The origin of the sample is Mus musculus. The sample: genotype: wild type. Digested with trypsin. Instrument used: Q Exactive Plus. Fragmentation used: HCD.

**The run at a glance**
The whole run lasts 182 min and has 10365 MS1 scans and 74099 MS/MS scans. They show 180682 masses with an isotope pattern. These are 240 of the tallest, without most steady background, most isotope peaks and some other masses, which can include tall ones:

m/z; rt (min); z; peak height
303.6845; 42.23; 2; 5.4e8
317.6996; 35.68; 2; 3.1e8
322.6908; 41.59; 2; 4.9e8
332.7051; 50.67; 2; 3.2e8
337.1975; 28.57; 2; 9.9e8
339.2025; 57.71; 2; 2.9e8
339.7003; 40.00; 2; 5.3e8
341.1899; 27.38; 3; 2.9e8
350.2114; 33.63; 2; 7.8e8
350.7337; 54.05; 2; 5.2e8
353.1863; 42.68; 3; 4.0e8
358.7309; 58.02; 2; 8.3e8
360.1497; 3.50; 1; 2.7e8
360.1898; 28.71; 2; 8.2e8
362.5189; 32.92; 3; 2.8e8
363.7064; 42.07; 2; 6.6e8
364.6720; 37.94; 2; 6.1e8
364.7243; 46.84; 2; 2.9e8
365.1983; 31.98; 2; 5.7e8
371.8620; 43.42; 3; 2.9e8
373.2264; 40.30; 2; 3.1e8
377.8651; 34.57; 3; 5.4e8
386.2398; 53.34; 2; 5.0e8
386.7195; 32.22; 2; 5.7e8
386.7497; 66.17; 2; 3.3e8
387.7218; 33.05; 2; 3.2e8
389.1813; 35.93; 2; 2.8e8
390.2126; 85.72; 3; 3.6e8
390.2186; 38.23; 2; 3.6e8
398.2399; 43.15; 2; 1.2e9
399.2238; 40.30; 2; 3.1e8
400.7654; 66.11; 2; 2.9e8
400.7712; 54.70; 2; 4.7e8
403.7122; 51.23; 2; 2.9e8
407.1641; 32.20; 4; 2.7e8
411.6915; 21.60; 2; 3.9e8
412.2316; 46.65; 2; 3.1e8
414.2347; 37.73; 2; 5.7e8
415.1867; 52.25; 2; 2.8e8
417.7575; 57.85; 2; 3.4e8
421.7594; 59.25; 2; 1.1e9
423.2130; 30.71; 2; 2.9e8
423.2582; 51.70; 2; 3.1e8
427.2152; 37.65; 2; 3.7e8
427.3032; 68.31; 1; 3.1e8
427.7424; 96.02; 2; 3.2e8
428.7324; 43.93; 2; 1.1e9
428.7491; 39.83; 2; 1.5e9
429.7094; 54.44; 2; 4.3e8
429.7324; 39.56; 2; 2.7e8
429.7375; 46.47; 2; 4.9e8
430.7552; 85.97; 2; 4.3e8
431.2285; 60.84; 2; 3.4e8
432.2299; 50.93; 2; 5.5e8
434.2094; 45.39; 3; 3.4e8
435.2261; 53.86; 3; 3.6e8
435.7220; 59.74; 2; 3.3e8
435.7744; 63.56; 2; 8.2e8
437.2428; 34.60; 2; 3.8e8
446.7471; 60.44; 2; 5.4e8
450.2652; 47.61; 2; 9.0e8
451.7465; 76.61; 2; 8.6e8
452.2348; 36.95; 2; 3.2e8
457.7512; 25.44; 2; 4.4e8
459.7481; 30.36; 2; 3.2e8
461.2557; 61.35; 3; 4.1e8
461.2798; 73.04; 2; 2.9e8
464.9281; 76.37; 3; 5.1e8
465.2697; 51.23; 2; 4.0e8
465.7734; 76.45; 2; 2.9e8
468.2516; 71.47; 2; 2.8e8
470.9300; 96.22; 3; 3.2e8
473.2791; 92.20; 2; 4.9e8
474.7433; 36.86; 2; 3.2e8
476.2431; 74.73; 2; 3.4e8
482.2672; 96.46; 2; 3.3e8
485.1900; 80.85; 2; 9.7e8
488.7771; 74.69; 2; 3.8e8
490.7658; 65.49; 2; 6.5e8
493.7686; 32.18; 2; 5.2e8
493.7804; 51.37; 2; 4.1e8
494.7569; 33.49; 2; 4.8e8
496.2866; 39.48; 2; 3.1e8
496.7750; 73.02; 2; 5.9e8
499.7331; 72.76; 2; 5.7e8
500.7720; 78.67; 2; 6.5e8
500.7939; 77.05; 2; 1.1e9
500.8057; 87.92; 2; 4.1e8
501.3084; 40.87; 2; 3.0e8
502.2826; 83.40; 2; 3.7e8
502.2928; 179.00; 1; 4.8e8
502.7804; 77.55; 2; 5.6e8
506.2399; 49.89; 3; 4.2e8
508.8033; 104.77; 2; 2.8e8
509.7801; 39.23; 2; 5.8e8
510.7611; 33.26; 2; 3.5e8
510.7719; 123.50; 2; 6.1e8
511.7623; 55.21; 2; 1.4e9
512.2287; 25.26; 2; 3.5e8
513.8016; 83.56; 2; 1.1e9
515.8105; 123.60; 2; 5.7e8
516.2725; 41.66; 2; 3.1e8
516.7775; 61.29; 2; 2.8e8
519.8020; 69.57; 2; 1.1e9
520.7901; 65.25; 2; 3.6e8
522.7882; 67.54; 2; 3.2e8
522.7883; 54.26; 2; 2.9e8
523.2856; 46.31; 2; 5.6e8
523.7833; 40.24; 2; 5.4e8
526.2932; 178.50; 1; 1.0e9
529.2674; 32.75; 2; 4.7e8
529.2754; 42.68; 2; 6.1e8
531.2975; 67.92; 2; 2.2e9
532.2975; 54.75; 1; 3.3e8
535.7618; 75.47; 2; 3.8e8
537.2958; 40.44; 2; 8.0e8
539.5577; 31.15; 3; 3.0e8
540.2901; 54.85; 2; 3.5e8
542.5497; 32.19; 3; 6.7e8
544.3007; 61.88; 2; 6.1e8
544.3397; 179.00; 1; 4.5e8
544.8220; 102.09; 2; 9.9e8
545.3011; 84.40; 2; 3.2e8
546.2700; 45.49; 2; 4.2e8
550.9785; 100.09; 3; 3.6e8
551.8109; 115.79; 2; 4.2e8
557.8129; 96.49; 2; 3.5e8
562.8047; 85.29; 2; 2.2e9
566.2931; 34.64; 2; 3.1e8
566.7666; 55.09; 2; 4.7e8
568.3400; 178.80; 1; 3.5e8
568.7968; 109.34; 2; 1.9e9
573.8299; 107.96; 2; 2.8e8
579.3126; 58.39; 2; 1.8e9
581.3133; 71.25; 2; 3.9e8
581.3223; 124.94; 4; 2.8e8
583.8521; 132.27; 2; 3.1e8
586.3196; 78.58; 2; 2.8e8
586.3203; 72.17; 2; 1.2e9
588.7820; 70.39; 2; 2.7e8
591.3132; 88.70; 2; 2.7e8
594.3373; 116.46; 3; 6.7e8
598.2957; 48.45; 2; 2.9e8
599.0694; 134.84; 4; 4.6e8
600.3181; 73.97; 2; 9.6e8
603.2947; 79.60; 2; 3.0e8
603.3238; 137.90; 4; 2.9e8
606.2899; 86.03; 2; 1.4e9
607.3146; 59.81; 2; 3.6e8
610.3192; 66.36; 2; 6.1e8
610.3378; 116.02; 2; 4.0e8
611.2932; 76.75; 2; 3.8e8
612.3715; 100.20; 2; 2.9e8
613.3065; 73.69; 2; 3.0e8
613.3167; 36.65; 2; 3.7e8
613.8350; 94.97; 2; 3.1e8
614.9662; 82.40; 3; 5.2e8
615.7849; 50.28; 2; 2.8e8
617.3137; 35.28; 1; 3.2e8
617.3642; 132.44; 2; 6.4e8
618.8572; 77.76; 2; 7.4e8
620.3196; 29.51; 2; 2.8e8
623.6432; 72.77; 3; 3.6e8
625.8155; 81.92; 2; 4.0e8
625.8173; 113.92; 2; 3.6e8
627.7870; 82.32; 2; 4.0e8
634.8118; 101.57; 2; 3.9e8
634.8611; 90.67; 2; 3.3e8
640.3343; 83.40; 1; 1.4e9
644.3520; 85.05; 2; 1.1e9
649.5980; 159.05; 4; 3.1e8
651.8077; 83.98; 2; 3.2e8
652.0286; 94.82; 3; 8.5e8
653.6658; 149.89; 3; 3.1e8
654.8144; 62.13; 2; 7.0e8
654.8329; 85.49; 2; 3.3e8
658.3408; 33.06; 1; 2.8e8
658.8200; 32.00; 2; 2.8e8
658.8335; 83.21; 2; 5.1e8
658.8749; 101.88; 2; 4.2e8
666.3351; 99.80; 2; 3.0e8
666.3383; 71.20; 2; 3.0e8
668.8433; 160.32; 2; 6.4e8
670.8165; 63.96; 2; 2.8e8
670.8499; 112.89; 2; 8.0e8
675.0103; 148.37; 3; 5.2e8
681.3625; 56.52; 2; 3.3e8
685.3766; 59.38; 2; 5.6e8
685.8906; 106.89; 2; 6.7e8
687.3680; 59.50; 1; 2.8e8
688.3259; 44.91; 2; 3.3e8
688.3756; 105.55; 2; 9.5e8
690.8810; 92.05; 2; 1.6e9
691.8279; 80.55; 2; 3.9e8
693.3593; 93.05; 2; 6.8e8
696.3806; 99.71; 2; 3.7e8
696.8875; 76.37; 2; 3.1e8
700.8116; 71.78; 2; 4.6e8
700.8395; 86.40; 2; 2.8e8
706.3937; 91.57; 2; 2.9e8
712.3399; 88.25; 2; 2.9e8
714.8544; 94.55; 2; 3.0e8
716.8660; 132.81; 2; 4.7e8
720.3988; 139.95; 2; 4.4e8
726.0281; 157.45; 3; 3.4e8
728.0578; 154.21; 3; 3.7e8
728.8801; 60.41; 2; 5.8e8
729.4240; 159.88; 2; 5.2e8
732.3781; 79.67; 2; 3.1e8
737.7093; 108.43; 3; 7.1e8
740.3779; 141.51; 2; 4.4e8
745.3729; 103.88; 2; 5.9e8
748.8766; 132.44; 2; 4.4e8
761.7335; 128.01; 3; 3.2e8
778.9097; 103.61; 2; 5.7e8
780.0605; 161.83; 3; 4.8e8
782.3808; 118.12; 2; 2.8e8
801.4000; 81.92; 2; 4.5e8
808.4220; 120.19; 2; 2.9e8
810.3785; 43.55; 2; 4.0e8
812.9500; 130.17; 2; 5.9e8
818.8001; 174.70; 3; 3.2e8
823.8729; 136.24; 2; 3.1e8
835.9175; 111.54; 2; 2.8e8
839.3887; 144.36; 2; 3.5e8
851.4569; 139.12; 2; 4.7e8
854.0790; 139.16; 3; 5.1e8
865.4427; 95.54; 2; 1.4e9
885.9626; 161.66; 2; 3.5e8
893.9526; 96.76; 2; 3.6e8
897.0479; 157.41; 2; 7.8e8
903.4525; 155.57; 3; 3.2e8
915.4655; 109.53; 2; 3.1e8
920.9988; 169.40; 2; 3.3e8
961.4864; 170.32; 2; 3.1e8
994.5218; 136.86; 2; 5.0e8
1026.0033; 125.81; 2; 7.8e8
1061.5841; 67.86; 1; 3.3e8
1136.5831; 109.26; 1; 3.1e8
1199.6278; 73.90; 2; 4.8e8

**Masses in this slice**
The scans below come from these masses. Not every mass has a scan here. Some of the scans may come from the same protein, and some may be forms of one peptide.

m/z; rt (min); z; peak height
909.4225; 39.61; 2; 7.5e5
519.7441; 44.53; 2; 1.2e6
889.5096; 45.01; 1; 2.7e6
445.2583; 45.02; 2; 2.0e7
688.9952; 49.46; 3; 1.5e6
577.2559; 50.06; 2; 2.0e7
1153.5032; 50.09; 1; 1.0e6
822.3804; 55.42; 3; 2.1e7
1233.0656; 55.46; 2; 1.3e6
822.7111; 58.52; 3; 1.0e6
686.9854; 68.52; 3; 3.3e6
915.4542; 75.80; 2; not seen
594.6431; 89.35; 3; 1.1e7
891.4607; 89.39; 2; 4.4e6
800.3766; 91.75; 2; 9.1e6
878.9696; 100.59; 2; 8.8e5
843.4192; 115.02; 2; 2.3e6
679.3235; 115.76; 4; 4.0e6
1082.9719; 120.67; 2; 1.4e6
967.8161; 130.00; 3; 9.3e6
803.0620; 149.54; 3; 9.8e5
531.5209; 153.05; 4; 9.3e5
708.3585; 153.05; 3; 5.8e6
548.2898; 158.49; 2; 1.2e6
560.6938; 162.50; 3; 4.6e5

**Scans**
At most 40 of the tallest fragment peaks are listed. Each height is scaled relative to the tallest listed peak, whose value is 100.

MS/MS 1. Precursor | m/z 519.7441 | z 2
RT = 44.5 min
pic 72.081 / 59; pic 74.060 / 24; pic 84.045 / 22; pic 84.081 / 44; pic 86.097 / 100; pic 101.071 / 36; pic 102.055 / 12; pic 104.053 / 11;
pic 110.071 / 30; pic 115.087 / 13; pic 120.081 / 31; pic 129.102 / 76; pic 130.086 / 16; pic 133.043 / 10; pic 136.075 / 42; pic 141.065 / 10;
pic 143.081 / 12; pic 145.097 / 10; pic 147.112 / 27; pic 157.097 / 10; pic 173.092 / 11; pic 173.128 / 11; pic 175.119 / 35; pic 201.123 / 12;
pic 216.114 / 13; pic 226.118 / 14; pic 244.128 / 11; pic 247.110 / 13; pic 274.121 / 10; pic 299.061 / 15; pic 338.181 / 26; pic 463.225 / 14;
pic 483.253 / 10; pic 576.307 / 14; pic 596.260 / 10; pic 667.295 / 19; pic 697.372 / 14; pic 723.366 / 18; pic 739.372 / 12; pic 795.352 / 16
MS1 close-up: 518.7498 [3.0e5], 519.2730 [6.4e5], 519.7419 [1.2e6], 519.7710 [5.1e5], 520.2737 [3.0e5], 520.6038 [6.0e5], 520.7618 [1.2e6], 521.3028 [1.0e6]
Peak labels: immonium V = 72.08; immonium Q-NH3 = 84.05; immonium Q = 101.07; immonium F = 120.08; immonium C(cam) = 133.04; y1 = 175.12; b3-H2O = 226.12; b3 = 244.13; y4 = 596.26; y5 = 667.30; y6 = 795.35
Likeliest peptide: SGVQAC(cam)FNR
Chance of being right: 80%
Close rivals: another sequence or form [20%]
Source protein: Guanine nucleotide-binding protein G(i) subunit alpha-1 (Gnai1, B2RSH2), if the peptide is right

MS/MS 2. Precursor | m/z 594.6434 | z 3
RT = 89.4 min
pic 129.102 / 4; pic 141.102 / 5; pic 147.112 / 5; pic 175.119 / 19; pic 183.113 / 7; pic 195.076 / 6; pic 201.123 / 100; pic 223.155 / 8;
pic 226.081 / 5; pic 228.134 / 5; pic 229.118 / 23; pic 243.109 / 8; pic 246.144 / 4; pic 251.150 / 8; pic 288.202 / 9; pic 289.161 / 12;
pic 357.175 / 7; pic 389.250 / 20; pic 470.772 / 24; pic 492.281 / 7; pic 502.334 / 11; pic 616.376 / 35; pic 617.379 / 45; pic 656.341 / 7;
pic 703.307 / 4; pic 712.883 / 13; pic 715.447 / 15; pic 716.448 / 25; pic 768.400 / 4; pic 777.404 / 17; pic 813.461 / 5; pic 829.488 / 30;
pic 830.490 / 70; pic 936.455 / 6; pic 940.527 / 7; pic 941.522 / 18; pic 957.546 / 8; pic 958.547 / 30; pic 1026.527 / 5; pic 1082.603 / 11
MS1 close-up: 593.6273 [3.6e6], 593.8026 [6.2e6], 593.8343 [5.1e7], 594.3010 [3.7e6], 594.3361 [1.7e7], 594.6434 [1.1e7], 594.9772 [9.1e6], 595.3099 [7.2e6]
Peak labels: y1 = 175.12; a2 = 201.12; b2 = 229.12; y2 = 289.16; y11 2+ = 656.34; y6 = 703.31; y12 2+ = 712.88; y13-H2O 2+ = 768.40; y13 2+ = 777.40; y9 = 1026.53
Likeliest peptide: DLEIERPILGQNDNR
Chance of being right: 99%
Close rivals: none in contention
Source protein: Protein NDRG3 (Ndrg3, Q9QYF9)
Probably mixed in: DLQNVNITLR (2+, m/z 593.33): y2 = 288.20; b3 = 357.18; y3 = 389.25; y4 = 502.33; y5 = 616.38; y6 = 715.45; y7 = 829.49; y8 = 957.55

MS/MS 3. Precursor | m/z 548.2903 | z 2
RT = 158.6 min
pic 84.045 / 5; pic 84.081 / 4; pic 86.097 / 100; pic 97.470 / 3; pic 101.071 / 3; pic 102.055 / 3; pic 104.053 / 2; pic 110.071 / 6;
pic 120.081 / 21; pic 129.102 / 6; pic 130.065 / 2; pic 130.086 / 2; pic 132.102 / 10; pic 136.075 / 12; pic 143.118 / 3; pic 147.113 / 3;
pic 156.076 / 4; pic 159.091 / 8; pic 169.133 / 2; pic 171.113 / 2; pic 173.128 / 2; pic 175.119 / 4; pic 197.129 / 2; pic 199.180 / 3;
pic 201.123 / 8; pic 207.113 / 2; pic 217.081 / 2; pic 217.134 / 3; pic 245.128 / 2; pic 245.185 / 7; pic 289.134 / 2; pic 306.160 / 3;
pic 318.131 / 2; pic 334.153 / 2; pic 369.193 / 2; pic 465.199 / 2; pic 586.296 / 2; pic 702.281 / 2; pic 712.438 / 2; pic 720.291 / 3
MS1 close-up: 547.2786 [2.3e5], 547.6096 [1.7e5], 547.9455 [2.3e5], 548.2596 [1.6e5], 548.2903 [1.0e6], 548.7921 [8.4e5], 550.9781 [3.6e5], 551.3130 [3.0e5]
Peak labels: nothing assigned
Likeliest peptide: no peptide assigned

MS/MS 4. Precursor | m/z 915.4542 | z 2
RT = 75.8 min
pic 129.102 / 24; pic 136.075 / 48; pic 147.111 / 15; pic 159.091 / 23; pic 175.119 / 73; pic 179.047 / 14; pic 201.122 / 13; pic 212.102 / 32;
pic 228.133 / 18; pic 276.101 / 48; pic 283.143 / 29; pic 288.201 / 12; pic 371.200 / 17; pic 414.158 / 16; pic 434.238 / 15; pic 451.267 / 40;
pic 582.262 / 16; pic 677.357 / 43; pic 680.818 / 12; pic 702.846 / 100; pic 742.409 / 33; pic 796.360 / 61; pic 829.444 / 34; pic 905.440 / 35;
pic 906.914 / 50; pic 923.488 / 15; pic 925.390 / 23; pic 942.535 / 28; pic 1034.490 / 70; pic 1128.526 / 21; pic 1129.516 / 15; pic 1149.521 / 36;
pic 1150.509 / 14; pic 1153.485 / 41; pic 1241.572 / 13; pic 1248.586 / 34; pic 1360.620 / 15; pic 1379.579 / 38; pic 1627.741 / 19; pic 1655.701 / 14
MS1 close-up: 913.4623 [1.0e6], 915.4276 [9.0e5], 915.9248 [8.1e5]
Peak labels: y1-H2O = 129.10; y1 = 147.11; immonium W = 159.09; y7 = 677.36; y13 2+ = 680.82; y13 = 1360.62; y15-H2O = 1627.74
Likeliest peptide: LAWVSH(cam)DSTVSVADASK
Chance of being right: 35%
Close rivals: another sequence or form [65%]
Source protein: Actin-related protein 2/3 complex subunit 1A (Arpc1a, Q9R0Q6), if the peptide is right

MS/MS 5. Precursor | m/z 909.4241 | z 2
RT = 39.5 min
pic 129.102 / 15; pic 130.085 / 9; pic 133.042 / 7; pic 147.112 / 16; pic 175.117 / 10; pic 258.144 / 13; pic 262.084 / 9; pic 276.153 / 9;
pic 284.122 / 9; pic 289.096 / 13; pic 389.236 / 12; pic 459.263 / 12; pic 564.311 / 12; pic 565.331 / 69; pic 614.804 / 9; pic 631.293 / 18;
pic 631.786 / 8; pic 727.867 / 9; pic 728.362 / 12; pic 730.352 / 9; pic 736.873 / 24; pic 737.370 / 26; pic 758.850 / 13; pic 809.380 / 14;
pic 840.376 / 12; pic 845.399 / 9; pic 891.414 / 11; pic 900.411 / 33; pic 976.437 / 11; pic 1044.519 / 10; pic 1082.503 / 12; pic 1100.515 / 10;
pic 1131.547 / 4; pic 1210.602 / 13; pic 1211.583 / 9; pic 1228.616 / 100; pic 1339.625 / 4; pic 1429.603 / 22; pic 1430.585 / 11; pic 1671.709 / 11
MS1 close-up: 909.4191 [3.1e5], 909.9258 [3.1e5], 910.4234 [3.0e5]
Peak labels: y1-H2O = 129.10; y1-NH3 = 130.09; immonium C(cam) = 133.04; y1 = 147.11; y2-H2O = 258.14; int TC(cam) = 262.08; y2 = 276.15; b3-H2O = 284.12; int C(cam)Q = 289.10; y3 = 389.24; y11 2+ = 614.80; y6 = 730.35; y13 2+ = 758.85; y14 2+ = 809.38; prec-H2O 2+ = 900.41; y9 = 1044.52; y10 = 1131.55; y11-H2O = 1210.60; y11-NH3 = 1211.58; y11 = 1228.62; y12-NH3 = 1339.63; b13 = 1429.60; b15 = 1671.71
Likeliest peptide: EATC(cam)QPSGTRPEDIEK
Chance of being right: 99%
Close rivals: none in contention
Source protein: Microtubule-associated protein tau (Mapt, P10637)

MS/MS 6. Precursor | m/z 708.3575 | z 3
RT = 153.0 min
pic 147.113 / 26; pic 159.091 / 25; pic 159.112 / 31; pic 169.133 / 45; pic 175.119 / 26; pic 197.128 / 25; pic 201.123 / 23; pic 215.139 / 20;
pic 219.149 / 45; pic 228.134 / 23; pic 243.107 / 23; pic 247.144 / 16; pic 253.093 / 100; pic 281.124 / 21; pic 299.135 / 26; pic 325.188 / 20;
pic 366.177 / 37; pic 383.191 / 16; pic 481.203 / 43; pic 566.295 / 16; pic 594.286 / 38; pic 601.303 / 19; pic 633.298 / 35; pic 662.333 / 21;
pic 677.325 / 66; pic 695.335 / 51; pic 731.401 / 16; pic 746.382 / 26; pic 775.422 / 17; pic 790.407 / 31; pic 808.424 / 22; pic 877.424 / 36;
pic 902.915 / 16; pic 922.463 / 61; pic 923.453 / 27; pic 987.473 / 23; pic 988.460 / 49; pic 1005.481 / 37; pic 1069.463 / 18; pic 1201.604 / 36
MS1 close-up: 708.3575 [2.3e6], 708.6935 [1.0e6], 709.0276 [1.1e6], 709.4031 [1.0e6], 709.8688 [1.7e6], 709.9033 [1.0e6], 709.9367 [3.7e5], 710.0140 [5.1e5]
Peak labels: y1 = 147.11; int PV-CO = 169.13; int PV = 197.13; int IT = 215.14; int IN = 228.13; b2 = 253.09; int INP = 325.19; b3 = 366.18; b4 = 481.20; a5 = 566.30; b5 = 594.29; y10 2+ = 601.30; y5 = 633.30; b6-H2O = 677.33; b6 = 695.34; y6 = 746.38; b7-H2O = 790.41; b7 = 808.42; y7 = 877.42; b8 = 922.46; y8-H2O = 987.47; y8-NH3 = 988.46; y8 = 1005.48; y10 = 1201.60
Likeliest peptide: DHIDITINPVQMLHDFSK
Chance of being right: 99%
Close rivals: none in contention
Source protein: Disintegrin and metalloproteinase domain-containing protein 23 (Adam23, Q9R1V7)

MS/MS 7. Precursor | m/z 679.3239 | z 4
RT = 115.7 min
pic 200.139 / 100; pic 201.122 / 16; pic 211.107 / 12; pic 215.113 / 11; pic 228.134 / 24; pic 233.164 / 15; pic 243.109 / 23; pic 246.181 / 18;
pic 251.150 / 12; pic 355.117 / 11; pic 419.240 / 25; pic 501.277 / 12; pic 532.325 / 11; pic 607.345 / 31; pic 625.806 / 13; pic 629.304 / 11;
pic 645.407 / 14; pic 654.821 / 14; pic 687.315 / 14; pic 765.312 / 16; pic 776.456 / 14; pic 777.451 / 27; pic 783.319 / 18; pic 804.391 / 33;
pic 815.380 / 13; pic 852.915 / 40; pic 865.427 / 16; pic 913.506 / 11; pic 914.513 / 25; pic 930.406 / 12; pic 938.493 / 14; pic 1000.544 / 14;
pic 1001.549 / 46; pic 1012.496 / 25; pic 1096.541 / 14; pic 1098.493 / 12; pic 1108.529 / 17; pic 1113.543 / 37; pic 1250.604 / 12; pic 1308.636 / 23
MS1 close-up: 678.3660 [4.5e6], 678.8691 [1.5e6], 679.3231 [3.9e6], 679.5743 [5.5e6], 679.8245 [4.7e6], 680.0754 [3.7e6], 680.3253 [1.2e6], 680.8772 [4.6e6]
Peak labels: a2 = 200.14; b2-NH3 = 211.11; b2 = 228.13; y2 = 246.18; int LH = 251.15; int HGC(cam) = 355.12; y5 = 607.35; y10 2+ = 625.81; y13 2+ = 804.39; y14 2+ = 852.92; y7 = 865.43; y8 = 1012.50; y9 = 1113.54; y10 = 1250.60
Likeliest peptide: NLEWLHGC(cam)PPPYHTFEEPTYVK
Chance of being right: 90%
Close rivals: none in contention
Source protein: Cytochrome c oxidase subunit 1 (Mtco1, P00397)

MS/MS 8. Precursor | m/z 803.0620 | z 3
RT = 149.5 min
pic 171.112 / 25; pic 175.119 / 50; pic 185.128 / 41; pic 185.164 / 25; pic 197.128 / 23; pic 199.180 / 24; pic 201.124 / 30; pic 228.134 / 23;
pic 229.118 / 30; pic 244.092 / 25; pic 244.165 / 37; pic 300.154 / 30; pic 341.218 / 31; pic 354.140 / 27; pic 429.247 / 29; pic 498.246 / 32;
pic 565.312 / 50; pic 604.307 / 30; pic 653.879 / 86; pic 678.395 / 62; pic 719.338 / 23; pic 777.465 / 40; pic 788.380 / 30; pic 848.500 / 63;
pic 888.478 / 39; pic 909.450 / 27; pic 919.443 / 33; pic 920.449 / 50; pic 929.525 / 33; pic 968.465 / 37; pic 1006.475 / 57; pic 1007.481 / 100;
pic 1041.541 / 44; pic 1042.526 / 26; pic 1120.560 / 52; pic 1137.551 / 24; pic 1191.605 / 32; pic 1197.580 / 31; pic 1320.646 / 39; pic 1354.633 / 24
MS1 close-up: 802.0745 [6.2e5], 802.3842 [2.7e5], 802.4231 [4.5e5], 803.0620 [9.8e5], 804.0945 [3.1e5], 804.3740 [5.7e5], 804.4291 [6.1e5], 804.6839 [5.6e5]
Peak labels: y1 = 175.12; a2 = 185.16; b3 = 341.22; b9-H2O = 1191.61; y11 = 1197.58
Likeliest peptide: VIQC(cam)RWHTQDLSFLSSSADR selected as M+1
Chance of being right: 30%
Close rivals: another sequence or form [70%]
Source protein: WD repeat-containing protein 47 (Wdr47, Q8CGF6), if the peptide is right

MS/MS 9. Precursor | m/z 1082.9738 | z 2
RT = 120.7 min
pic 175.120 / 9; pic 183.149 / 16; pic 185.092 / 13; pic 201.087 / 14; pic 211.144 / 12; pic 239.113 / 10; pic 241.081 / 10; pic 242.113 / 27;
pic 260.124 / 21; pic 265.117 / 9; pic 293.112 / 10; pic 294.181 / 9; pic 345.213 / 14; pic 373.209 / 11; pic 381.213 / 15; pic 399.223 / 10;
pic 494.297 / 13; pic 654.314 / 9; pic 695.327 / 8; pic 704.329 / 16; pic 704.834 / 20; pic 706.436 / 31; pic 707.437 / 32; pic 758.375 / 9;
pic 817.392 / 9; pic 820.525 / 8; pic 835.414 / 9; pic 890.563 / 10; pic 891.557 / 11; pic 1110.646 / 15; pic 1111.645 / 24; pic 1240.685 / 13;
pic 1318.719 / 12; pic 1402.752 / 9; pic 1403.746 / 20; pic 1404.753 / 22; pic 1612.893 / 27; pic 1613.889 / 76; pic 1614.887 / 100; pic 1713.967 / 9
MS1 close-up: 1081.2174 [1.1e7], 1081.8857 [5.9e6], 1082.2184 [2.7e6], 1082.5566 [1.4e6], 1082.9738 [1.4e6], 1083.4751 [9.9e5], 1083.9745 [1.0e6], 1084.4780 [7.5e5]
Peak labels: b2 = 185.09; y2-H2O = 201.09; b4-H2O = 381.21; b4 = 399.22; b5-H2O = 494.30; b7-H2O = 817.39; b7 = 835.41
Likeliest peptide: SPLTIC(cam)YPEYAGSNTYEEA
Chance of being right: 60%
Close rivals: another sequence or form [40%]
Source protein: Guanine nucleotide-binding protein G(i) subunit alpha-1 (Gnai1, B2RSH2), if the peptide is right

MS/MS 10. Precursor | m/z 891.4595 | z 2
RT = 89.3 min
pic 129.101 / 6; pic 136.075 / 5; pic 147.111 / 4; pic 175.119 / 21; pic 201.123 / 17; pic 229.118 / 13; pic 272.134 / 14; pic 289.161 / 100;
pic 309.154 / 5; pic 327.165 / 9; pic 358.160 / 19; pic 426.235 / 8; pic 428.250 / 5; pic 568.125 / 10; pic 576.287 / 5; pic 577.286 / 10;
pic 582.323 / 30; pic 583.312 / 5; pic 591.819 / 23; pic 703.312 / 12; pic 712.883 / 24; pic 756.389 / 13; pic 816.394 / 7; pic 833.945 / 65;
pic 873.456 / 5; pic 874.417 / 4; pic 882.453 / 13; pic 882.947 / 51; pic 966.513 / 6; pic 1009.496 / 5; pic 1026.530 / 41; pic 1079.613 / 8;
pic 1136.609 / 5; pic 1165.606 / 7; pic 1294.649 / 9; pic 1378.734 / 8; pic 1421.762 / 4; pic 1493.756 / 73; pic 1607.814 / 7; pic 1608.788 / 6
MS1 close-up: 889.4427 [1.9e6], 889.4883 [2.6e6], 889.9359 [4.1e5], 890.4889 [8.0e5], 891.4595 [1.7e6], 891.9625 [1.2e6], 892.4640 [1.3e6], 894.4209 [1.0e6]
The same neutral mass as scan 2, at another charge and at about the same time. Recurring here: scan 2's b2, y1, y2, y6, y9 and y12 2+.
Peak labels: y1 = 175.12; a2 = 201.12; b2 = 229.12; y2-NH3 = 272.13; y2 = 289.16; b3 = 358.16; y10-NH3 2+ = 583.31; y10 2+ = 591.82; y6 = 703.31; y12 2+ = 712.88; b6 = 756.39; y7 = 816.39; y14 2+ = 833.95; prec-H2O 2+ = 882.45; prec-NH3 2+ = 882.95; y9-NH3 = 1009.50; y9 = 1026.53; b9 = 1079.61; y10-NH3 = 1165.61; y11-NH3 = 1294.65; b12 = 1378.73; b13 = 1493.76
Likeliest peptide: DLEIERPILGQNDNR
Chance of being right: 99%
Close rivals: none in contention
Source protein: Protein NDRG3 (Ndrg3, Q9QYF9)

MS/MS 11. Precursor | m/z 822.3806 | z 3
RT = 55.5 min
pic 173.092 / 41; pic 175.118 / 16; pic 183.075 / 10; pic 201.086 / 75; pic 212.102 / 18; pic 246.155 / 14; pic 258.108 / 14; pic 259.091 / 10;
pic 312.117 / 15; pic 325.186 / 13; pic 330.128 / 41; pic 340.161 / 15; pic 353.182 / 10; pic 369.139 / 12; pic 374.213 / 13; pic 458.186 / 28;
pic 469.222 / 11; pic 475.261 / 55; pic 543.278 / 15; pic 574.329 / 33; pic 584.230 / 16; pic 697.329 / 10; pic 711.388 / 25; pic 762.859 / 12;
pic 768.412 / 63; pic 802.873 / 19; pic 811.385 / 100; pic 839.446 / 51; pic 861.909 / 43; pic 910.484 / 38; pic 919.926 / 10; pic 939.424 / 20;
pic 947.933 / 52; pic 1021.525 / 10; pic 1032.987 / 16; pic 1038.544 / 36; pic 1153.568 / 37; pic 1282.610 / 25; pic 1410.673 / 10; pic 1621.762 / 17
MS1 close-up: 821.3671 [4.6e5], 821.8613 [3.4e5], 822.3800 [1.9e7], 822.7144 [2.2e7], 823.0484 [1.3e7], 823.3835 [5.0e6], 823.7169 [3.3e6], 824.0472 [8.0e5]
Peak labels: a2 = 173.09; y1 = 175.12; b2-H2O = 183.08; b2 = 201.09; int PN = 212.10; y2 = 246.16; int QE = 258.11; int EE = 259.09; b3-H2O = 312.12; b3 = 330.13; int PNQ = 340.16; y3 = 374.21; b5 = 458.19; y4 = 475.26; y5 = 574.33; int PNQED = 584.23; y13-NH3 2+ = 697.33; y6 = 711.39; y14 2+ = 762.86; y7 = 768.41; y15-NH3 2+ = 802.87; y15 2+ = 811.39; y8 = 839.45; y16 2+ = 861.91; y9 = 910.48; y18-NH3 2+ = 939.42; y18 2+ = 947.93; y20 2+ = 1032.99; y10 = 1038.54; y11 = 1153.57; y12 = 1282.61; y13 = 1410.67; y15 = 1621.76
Likeliest peptide: AEEAGIGDTPNQEDQAAGHVTQAR
Chance of being right: 99%
Close rivals: none in contention
Source protein: a variant or close relative of Microtubule-associated protein tau (Mapt, P10637)

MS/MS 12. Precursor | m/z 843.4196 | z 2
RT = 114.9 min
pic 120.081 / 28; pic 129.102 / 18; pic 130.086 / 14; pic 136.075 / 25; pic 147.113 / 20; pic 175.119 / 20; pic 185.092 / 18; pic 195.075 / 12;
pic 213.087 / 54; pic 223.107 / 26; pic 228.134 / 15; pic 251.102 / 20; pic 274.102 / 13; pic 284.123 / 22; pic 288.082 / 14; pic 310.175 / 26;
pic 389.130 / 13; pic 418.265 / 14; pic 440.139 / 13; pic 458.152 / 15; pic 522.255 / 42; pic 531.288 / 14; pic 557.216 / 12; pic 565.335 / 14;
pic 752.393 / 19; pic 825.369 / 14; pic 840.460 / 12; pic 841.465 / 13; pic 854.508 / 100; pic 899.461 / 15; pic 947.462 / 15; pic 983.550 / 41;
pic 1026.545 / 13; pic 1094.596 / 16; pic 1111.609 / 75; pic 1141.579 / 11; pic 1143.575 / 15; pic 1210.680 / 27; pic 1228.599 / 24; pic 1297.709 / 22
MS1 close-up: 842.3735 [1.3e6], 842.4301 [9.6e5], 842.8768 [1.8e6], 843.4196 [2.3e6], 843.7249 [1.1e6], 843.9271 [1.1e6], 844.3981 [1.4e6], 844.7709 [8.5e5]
Peak labels: y1 = 175.12; int VQ = 228.13; int GDT = 274.10; b3 = 288.08; b4 = 389.13; b5-H2O = 458.15; y4 = 531.29; b6-H2O = 557.22; y7 = 854.51; y8 = 983.55; y9 = 1111.61; y10 = 1210.68; y11 = 1297.71
Likeliest peptide: N(deam)GDTSVQEPLLNLER
Chance of being right: 98%
Close rivals: none in contention
Source protein: Small ribosomal subunit protein mS34 (Mrps34, Q9JIK9)

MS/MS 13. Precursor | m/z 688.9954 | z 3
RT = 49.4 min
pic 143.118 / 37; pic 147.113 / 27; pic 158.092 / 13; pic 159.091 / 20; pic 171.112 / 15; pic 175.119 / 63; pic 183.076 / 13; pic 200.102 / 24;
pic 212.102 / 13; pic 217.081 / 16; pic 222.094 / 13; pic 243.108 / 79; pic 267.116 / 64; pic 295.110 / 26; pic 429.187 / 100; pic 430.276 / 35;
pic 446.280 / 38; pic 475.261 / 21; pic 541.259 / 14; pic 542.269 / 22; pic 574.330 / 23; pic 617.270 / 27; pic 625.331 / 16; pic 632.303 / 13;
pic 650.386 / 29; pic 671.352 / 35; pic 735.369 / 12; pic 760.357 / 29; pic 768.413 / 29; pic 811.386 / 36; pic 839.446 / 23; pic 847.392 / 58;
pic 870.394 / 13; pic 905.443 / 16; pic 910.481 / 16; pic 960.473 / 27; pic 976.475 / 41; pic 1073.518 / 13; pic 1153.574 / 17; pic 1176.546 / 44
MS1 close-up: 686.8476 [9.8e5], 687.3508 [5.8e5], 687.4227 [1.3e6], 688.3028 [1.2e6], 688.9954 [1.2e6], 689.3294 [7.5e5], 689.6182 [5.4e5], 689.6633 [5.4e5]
Against scan 11, this peptide measures about 400.16 Da lighter. Shared peaks include that scan's y1, y4, y5, y7, y8, y9, y11 and y15 2+.
Peak labels: a2 = 143.12; y1-NH3 = 158.09; b2 = 171.11; y1 = 175.12; int AAG = 200.10; y4 = 475.26; b6 = 541.26; y5 = 574.33; y7 = 768.41; y15 2+ = 811.39; y8 = 839.45; y9 = 910.48; y11 = 1153.57
Likeliest peptide: GIGDTPNQEDQAAGHVTQAR
Chance of being right: 99%
Close rivals: none in contention
Source protein: a variant or close relative of Microtubule-associated protein tau (Mapt, P10637)

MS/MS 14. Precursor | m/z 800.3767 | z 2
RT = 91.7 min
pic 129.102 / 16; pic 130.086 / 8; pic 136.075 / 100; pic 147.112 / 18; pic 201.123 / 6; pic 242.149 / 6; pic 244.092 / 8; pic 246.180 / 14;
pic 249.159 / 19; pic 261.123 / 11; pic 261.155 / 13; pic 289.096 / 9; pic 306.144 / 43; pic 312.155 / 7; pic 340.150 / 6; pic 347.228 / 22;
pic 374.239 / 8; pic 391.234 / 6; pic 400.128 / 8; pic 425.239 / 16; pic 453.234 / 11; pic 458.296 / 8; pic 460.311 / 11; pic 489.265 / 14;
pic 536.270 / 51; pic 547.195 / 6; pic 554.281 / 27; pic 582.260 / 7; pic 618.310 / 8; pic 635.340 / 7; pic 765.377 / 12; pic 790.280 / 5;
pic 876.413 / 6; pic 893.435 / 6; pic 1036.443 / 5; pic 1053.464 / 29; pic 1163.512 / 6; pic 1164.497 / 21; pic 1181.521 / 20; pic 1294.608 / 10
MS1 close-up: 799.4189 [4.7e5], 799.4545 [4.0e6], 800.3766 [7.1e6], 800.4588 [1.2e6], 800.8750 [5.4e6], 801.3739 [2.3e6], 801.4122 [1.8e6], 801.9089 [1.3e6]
Peak labels: y1-H2O = 129.10; y1-NH3 = 130.09; immonium Y = 136.08; y1 = 147.11; int IQ = 242.15; y2 = 261.16; int QC(cam) = 289.10; b3 = 306.14; y3 = 374.24; y4 = 489.27; y9-H2O 2+ = 582.26; y5 = 618.31; y6 = 765.38; y7-NH3 = 876.41; y7 = 893.44; y8-NH3 = 1036.44; y8 = 1053.46; y9-H2O = 1163.51; y9-NH3 = 1164.50; y9 = 1181.52; y10 = 1294.61
Likeliest peptide: AAYIQC(cam)QFEDLNK
Chance of being right: 99%
Close rivals: none in contention
Source protein: Guanine nucleotide-binding protein G(i) subunit alpha-1 (Gnai1, B2RSH2)

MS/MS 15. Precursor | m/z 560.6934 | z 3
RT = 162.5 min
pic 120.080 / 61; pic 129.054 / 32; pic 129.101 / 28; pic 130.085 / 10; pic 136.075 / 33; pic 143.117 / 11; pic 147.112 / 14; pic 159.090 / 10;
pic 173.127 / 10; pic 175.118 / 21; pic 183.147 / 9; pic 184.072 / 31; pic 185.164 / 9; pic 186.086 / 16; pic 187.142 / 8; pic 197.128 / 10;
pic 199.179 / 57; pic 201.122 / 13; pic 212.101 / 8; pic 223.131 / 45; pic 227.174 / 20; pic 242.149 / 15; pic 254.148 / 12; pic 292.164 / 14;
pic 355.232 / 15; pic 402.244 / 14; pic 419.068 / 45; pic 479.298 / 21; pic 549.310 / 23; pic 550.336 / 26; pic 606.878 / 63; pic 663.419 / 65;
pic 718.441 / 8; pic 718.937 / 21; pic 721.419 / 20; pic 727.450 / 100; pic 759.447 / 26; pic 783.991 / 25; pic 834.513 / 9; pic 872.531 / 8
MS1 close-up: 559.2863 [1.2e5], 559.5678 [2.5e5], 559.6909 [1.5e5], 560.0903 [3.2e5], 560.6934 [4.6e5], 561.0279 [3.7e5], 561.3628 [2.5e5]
Peak labels: immonium F = 120.08; y1 = 175.12; a2 = 199.18; b2 = 227.17; int LQ = 242.15; b3 = 355.23; y4 = 402.24; y5 = 549.31; y10 2+ = 550.34; y11 2+ = 606.88; y12 2+ = 663.42; y13-NH3 2+ = 718.94; y13 2+ = 727.45; y7 = 759.45; y14 2+ = 783.99; y8 = 872.53
Likeliest peptide: LLQLLARLPLFGLGR
Chance of being right: 99%
Close rivals: none in contention
Source protein: Small ribosomal subunit protein mS34 (Mrps34, Q9JIK9)

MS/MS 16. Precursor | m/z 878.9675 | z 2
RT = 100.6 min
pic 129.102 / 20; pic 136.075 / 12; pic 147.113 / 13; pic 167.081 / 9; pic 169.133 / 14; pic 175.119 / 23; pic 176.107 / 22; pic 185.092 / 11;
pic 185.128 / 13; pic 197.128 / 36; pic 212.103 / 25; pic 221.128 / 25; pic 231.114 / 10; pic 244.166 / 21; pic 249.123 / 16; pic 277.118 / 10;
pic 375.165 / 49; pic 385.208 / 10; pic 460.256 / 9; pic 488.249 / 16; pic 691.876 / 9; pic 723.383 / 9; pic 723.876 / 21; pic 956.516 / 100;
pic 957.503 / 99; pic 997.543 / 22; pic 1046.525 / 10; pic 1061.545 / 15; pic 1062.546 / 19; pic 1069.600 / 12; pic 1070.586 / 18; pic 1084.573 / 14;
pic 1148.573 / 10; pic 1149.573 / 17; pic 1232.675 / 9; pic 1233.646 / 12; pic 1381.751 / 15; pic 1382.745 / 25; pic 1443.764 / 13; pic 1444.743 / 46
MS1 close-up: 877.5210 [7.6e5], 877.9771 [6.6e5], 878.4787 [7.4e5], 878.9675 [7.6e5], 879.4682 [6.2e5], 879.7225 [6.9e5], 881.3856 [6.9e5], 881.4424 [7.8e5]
Peak labels: immonium Y = 136.08; y1 = 175.12; b2 = 185.13; y8 = 956.52; y9 = 1069.60; y12 = 1444.74
Likeliest peptide: IAQPN(deam)YIPTQQDVLR
Chance of being right: 30%
Close rivals: IAQPNYIPTQQ(deam)DVLR [30%]; IAQPNYIPTQ(deam)QDVLR [25%]; another sequence or form [15%]
Too few site-determining ions to place the modification firmly.
Source protein: Guanine nucleotide-binding protein G(i) subunit alpha-1 (Gnai1, B2RSH2)

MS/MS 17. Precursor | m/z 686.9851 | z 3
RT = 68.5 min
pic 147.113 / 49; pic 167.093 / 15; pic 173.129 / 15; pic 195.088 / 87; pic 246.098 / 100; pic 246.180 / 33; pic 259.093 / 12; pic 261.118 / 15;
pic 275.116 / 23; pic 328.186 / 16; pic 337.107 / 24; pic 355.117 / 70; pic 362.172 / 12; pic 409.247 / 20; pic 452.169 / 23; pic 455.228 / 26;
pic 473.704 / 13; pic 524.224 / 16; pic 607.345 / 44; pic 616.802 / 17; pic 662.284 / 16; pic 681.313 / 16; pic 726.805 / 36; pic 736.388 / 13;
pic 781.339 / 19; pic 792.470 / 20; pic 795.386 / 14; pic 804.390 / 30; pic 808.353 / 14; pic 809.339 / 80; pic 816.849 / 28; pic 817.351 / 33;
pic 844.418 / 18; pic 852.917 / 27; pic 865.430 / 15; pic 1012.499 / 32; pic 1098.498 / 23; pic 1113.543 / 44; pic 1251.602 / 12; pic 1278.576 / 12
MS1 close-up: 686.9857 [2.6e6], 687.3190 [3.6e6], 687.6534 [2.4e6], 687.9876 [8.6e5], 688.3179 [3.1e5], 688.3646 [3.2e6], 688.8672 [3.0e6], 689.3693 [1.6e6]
Compared with scan 7, the neutral mass is about 655.33 Da lighter. Recurring here: scan 7's y2, y5, y7, y8, y9, y13 2+ and y14 2+.
Peak labels: y1 = 147.11; a2 = 167.09; b2 = 195.09; y2 = 246.18; int EE = 259.09; b5 2+ = 275.12; b3-H2O = 337.11; b3 = 355.12; int PTY = 362.17; y3 = 409.25; b4 = 452.17; int PPPY = 455.23; b8 2+ = 473.70; b9 2+ = 524.22; y5 = 607.35; y10-H2O 2+ = 616.80; b11 2+ = 662.28; prec-NH3 3+ = 681.31; b12 2+ = 726.81; y6 = 736.39; y13-H2O 2+ = 795.39; y13 2+ = 804.39; b7 = 809.34; b14-H2O 2+ = 816.85; b14-H2O 2+ iso1 = 817.35; y14 2+ = 852.92; y7 = 865.43; y8 = 1012.50; y9 = 1113.54
Likeliest peptide: HGC(cam)PPPYHTFEEPTYVK
Chance of being right: 99%
Close rivals: none in contention
Source protein: Cytochrome c oxidase subunit 1 (Mtco1, P00397)

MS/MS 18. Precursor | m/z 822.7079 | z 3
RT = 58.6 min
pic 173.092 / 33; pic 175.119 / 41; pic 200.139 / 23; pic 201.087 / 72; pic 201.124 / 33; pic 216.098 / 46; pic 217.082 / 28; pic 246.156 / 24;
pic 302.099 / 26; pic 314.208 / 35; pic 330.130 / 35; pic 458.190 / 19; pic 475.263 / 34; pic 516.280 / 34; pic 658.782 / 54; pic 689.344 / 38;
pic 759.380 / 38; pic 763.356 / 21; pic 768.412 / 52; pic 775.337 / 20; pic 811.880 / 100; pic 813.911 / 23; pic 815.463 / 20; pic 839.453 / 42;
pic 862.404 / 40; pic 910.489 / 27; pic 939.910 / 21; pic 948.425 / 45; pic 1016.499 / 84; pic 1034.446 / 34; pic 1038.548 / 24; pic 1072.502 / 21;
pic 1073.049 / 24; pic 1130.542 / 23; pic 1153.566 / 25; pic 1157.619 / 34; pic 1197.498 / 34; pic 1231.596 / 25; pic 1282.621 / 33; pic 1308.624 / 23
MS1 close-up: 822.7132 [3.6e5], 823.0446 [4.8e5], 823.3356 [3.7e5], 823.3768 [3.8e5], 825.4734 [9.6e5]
Relative to scan 11, the neutral mass is about 0.98 Da heavier. Recurring here: that scan's y2, y4, y7, y8, y9, y10, y11 and y12. Shifted by that mass, divided by the ion's charge: that scan's y14 2+ to 763.36, y15 2+ to 811.88, y16 2+ to 862.40, y18 2+ to 948.43.
Peak labels: a2 = 173.09; y1 = 175.12; b2 = 201.09; int VT = 201.12; int DT = 217.08; y2 = 246.16; b3 = 330.13; b5 = 458.19; y4 = 475.26; y14 2+ = 763.36; y7 = 768.41; y15 2+ = 811.88; y8 = 839.45; y16 2+ = 862.40; y9 = 910.49; y18-NH3 2+ = 939.91; y18 2+ = 948.43; y10 = 1038.55; y11 = 1153.57; y12 = 1282.62
Likeliest peptide: AEEAGIGDTPN(deam)QEDQAAGHVTQAR
Chance of being right: 70%
Close rivals: AEEAGIGDTPNQ(deam)EDQAAGHVTQAR [30%]
Too few site-determining ions to place the modification firmly.
Source protein: a variant or close relative of Microtubule-associated protein tau (Mapt, P10637)

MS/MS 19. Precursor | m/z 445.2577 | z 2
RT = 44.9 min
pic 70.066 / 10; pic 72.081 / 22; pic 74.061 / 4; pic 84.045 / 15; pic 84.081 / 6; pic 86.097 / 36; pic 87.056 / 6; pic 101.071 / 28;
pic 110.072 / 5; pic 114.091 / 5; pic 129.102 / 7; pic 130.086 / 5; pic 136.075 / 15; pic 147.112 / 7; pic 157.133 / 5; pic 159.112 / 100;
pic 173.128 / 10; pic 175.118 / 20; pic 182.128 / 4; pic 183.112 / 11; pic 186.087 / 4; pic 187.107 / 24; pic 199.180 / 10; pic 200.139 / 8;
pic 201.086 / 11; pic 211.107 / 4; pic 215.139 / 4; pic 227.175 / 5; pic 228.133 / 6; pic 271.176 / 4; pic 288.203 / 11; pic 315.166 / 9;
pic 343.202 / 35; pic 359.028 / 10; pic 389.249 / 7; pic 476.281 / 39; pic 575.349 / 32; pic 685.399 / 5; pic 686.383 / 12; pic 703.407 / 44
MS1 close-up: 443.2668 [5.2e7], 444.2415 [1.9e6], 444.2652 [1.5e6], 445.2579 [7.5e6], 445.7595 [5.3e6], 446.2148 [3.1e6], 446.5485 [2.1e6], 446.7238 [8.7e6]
Peak labels: immonium V = 72.08; immonium T = 74.06; immonium Q-NH3 = 84.05; immonium L/I = 86.10; immonium Q = 101.07; a2 = 159.11; y1 = 175.12; b2 = 187.11; int VQ-CO = 200.14; int TL = 215.14; int VQ = 228.13; y2-NH3 = 271.18; y2 = 288.20; b3 = 315.17; y6-H2O 2+ = 343.20; y3 = 389.25; y4 = 476.28; y5 = 575.35; y6-H2O = 685.40; y6-NH3 = 686.38; y6 = 703.41
Likeliest peptide: SVQVSTLR
Chance of being right: 99%
Close rivals: none in contention
Source protein: Actin-related protein 2/3 complex subunit 1A (Arpc1a, Q9R0Q6)

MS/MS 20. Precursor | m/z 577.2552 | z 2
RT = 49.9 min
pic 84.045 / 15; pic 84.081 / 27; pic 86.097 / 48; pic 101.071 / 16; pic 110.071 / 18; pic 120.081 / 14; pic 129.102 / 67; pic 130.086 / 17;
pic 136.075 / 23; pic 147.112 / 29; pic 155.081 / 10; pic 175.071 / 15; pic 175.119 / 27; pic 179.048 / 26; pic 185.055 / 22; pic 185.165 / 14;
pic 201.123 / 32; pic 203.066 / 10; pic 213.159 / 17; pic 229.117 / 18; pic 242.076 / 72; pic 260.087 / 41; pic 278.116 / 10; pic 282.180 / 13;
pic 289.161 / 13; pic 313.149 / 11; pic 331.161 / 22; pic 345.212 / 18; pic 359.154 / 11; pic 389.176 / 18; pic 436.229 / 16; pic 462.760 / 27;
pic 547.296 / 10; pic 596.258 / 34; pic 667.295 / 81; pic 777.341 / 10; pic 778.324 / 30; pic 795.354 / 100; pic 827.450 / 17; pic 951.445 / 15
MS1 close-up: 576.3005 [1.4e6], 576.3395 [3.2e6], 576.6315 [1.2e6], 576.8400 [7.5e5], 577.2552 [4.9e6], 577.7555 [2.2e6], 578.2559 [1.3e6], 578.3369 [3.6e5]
Peak labels: immonium Q-NH3 = 84.05; immonium Q = 101.07; immonium F = 120.08; a2 = 175.07; y1 = 175.12; b2-H2O = 185.06; b2 = 203.07; b3-H2O = 242.08; b3 = 260.09; y2 = 289.16; a4 = 331.16; b4 = 359.15; y3 = 436.23; y4 = 596.26; y5 = 667.30; y6-NH3 = 778.32; y6 = 795.35; y8 = 951.45
Likeliest peptide: DSGVQAC(cam)FNR
Chance of being right: 99%
Close rivals: none in contention
Source protein: Guanine nucleotide-binding protein G(i) subunit alpha-1 (Gnai1, B2RSH2)

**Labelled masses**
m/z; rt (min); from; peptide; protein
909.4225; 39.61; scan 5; EATC(cam)QPSGTRPEDIEK; Mapt
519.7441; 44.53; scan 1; SGVQAC(cam)FNR (uncertain); Gnai1, if the peptide is right
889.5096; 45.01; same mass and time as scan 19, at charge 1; SVQVSTLR; Arpc1a
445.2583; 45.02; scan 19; SVQVSTLR; Arpc1a
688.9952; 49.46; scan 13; GIGDTPNQEDQAAGHVTQAR; a variant or close relative of Mapt
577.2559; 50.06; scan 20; DSGVQAC(cam)FNR; Gnai1
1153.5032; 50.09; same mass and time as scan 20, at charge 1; DSGVQAC(cam)FNR; Gnai1
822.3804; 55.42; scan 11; AEEAGIGDTPNQEDQAAGHVTQAR; a variant or close relative of Mapt
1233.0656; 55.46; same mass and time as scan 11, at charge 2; AEEAGIGDTPNQEDQAAGHVTQAR; a variant or close relative of Mapt
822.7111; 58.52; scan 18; AEEAGIGDTPN(deam)QEDQAAGHVTQAR (site uncertain); a variant or close relative of Mapt
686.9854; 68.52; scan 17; HGC(cam)PPPYHTFEEPTYVK; Mtco1
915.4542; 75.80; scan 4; LAWVSH(cam)DSTVSVADASK (only a guess); Arpc1a, if the peptide is right
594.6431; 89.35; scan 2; DLEIERPILGQNDNR; Ndrg3
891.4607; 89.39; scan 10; DLEIERPILGQNDNR; Ndrg3
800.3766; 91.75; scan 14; AAYIQC(cam)QFEDLNK; Gnai1
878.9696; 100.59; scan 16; IAQPN(deam)YIPTQQDVLR (site uncertain); Gnai1
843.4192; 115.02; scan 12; N(deam)GDTSVQEPLLNLER; Mrps34
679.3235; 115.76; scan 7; NLEWLHGC(cam)PPPYHTFEEPTYVK; Mtco1
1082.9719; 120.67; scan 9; SPLTIC(cam)YPEYAGSNTYEEA (uncertain); Gnai1, if the peptide is right
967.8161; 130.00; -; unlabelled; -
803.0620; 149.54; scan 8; VIQC(cam)RWHTQDLSFLSSSADR selected as M+1 (only a guess); Wdr47, if the peptide is right
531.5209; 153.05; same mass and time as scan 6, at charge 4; DHIDITINPVQMLHDFSK; Adam23
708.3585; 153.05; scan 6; DHIDITINPVQMLHDFSK; Adam23
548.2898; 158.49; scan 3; unlabelled; -
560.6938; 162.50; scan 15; LLQLLARLPLFGLGR; Mrps34

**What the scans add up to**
- Scans 5, 11, 13 and 18: 3 peptides of Microtubule-associated protein tau (Mapt, P10637) or of its close relatives.
- Scans 7 and 17: 2 peptides of Cytochrome c oxidase subunit 1 (Mtco1, P00397). These scans cover residues 491-512 of its 514 residues.
- Scans 12 and 15: 2 peptides of Small ribosomal subunit protein mS34 (Mrps34, Q9JIK9). These scans cover residues 64-78 and 181-195 of its 218 residues.
- Scans 14, 16 and 20: 3 peptides of Guanine nucleotide-binding protein G(i) subunit alpha-1 (Gnai1, B2RSH2). These scans cover residues 133-142, 162-176 and 300-312 of its 354 residues. Scans 1 and 9 may belong here too.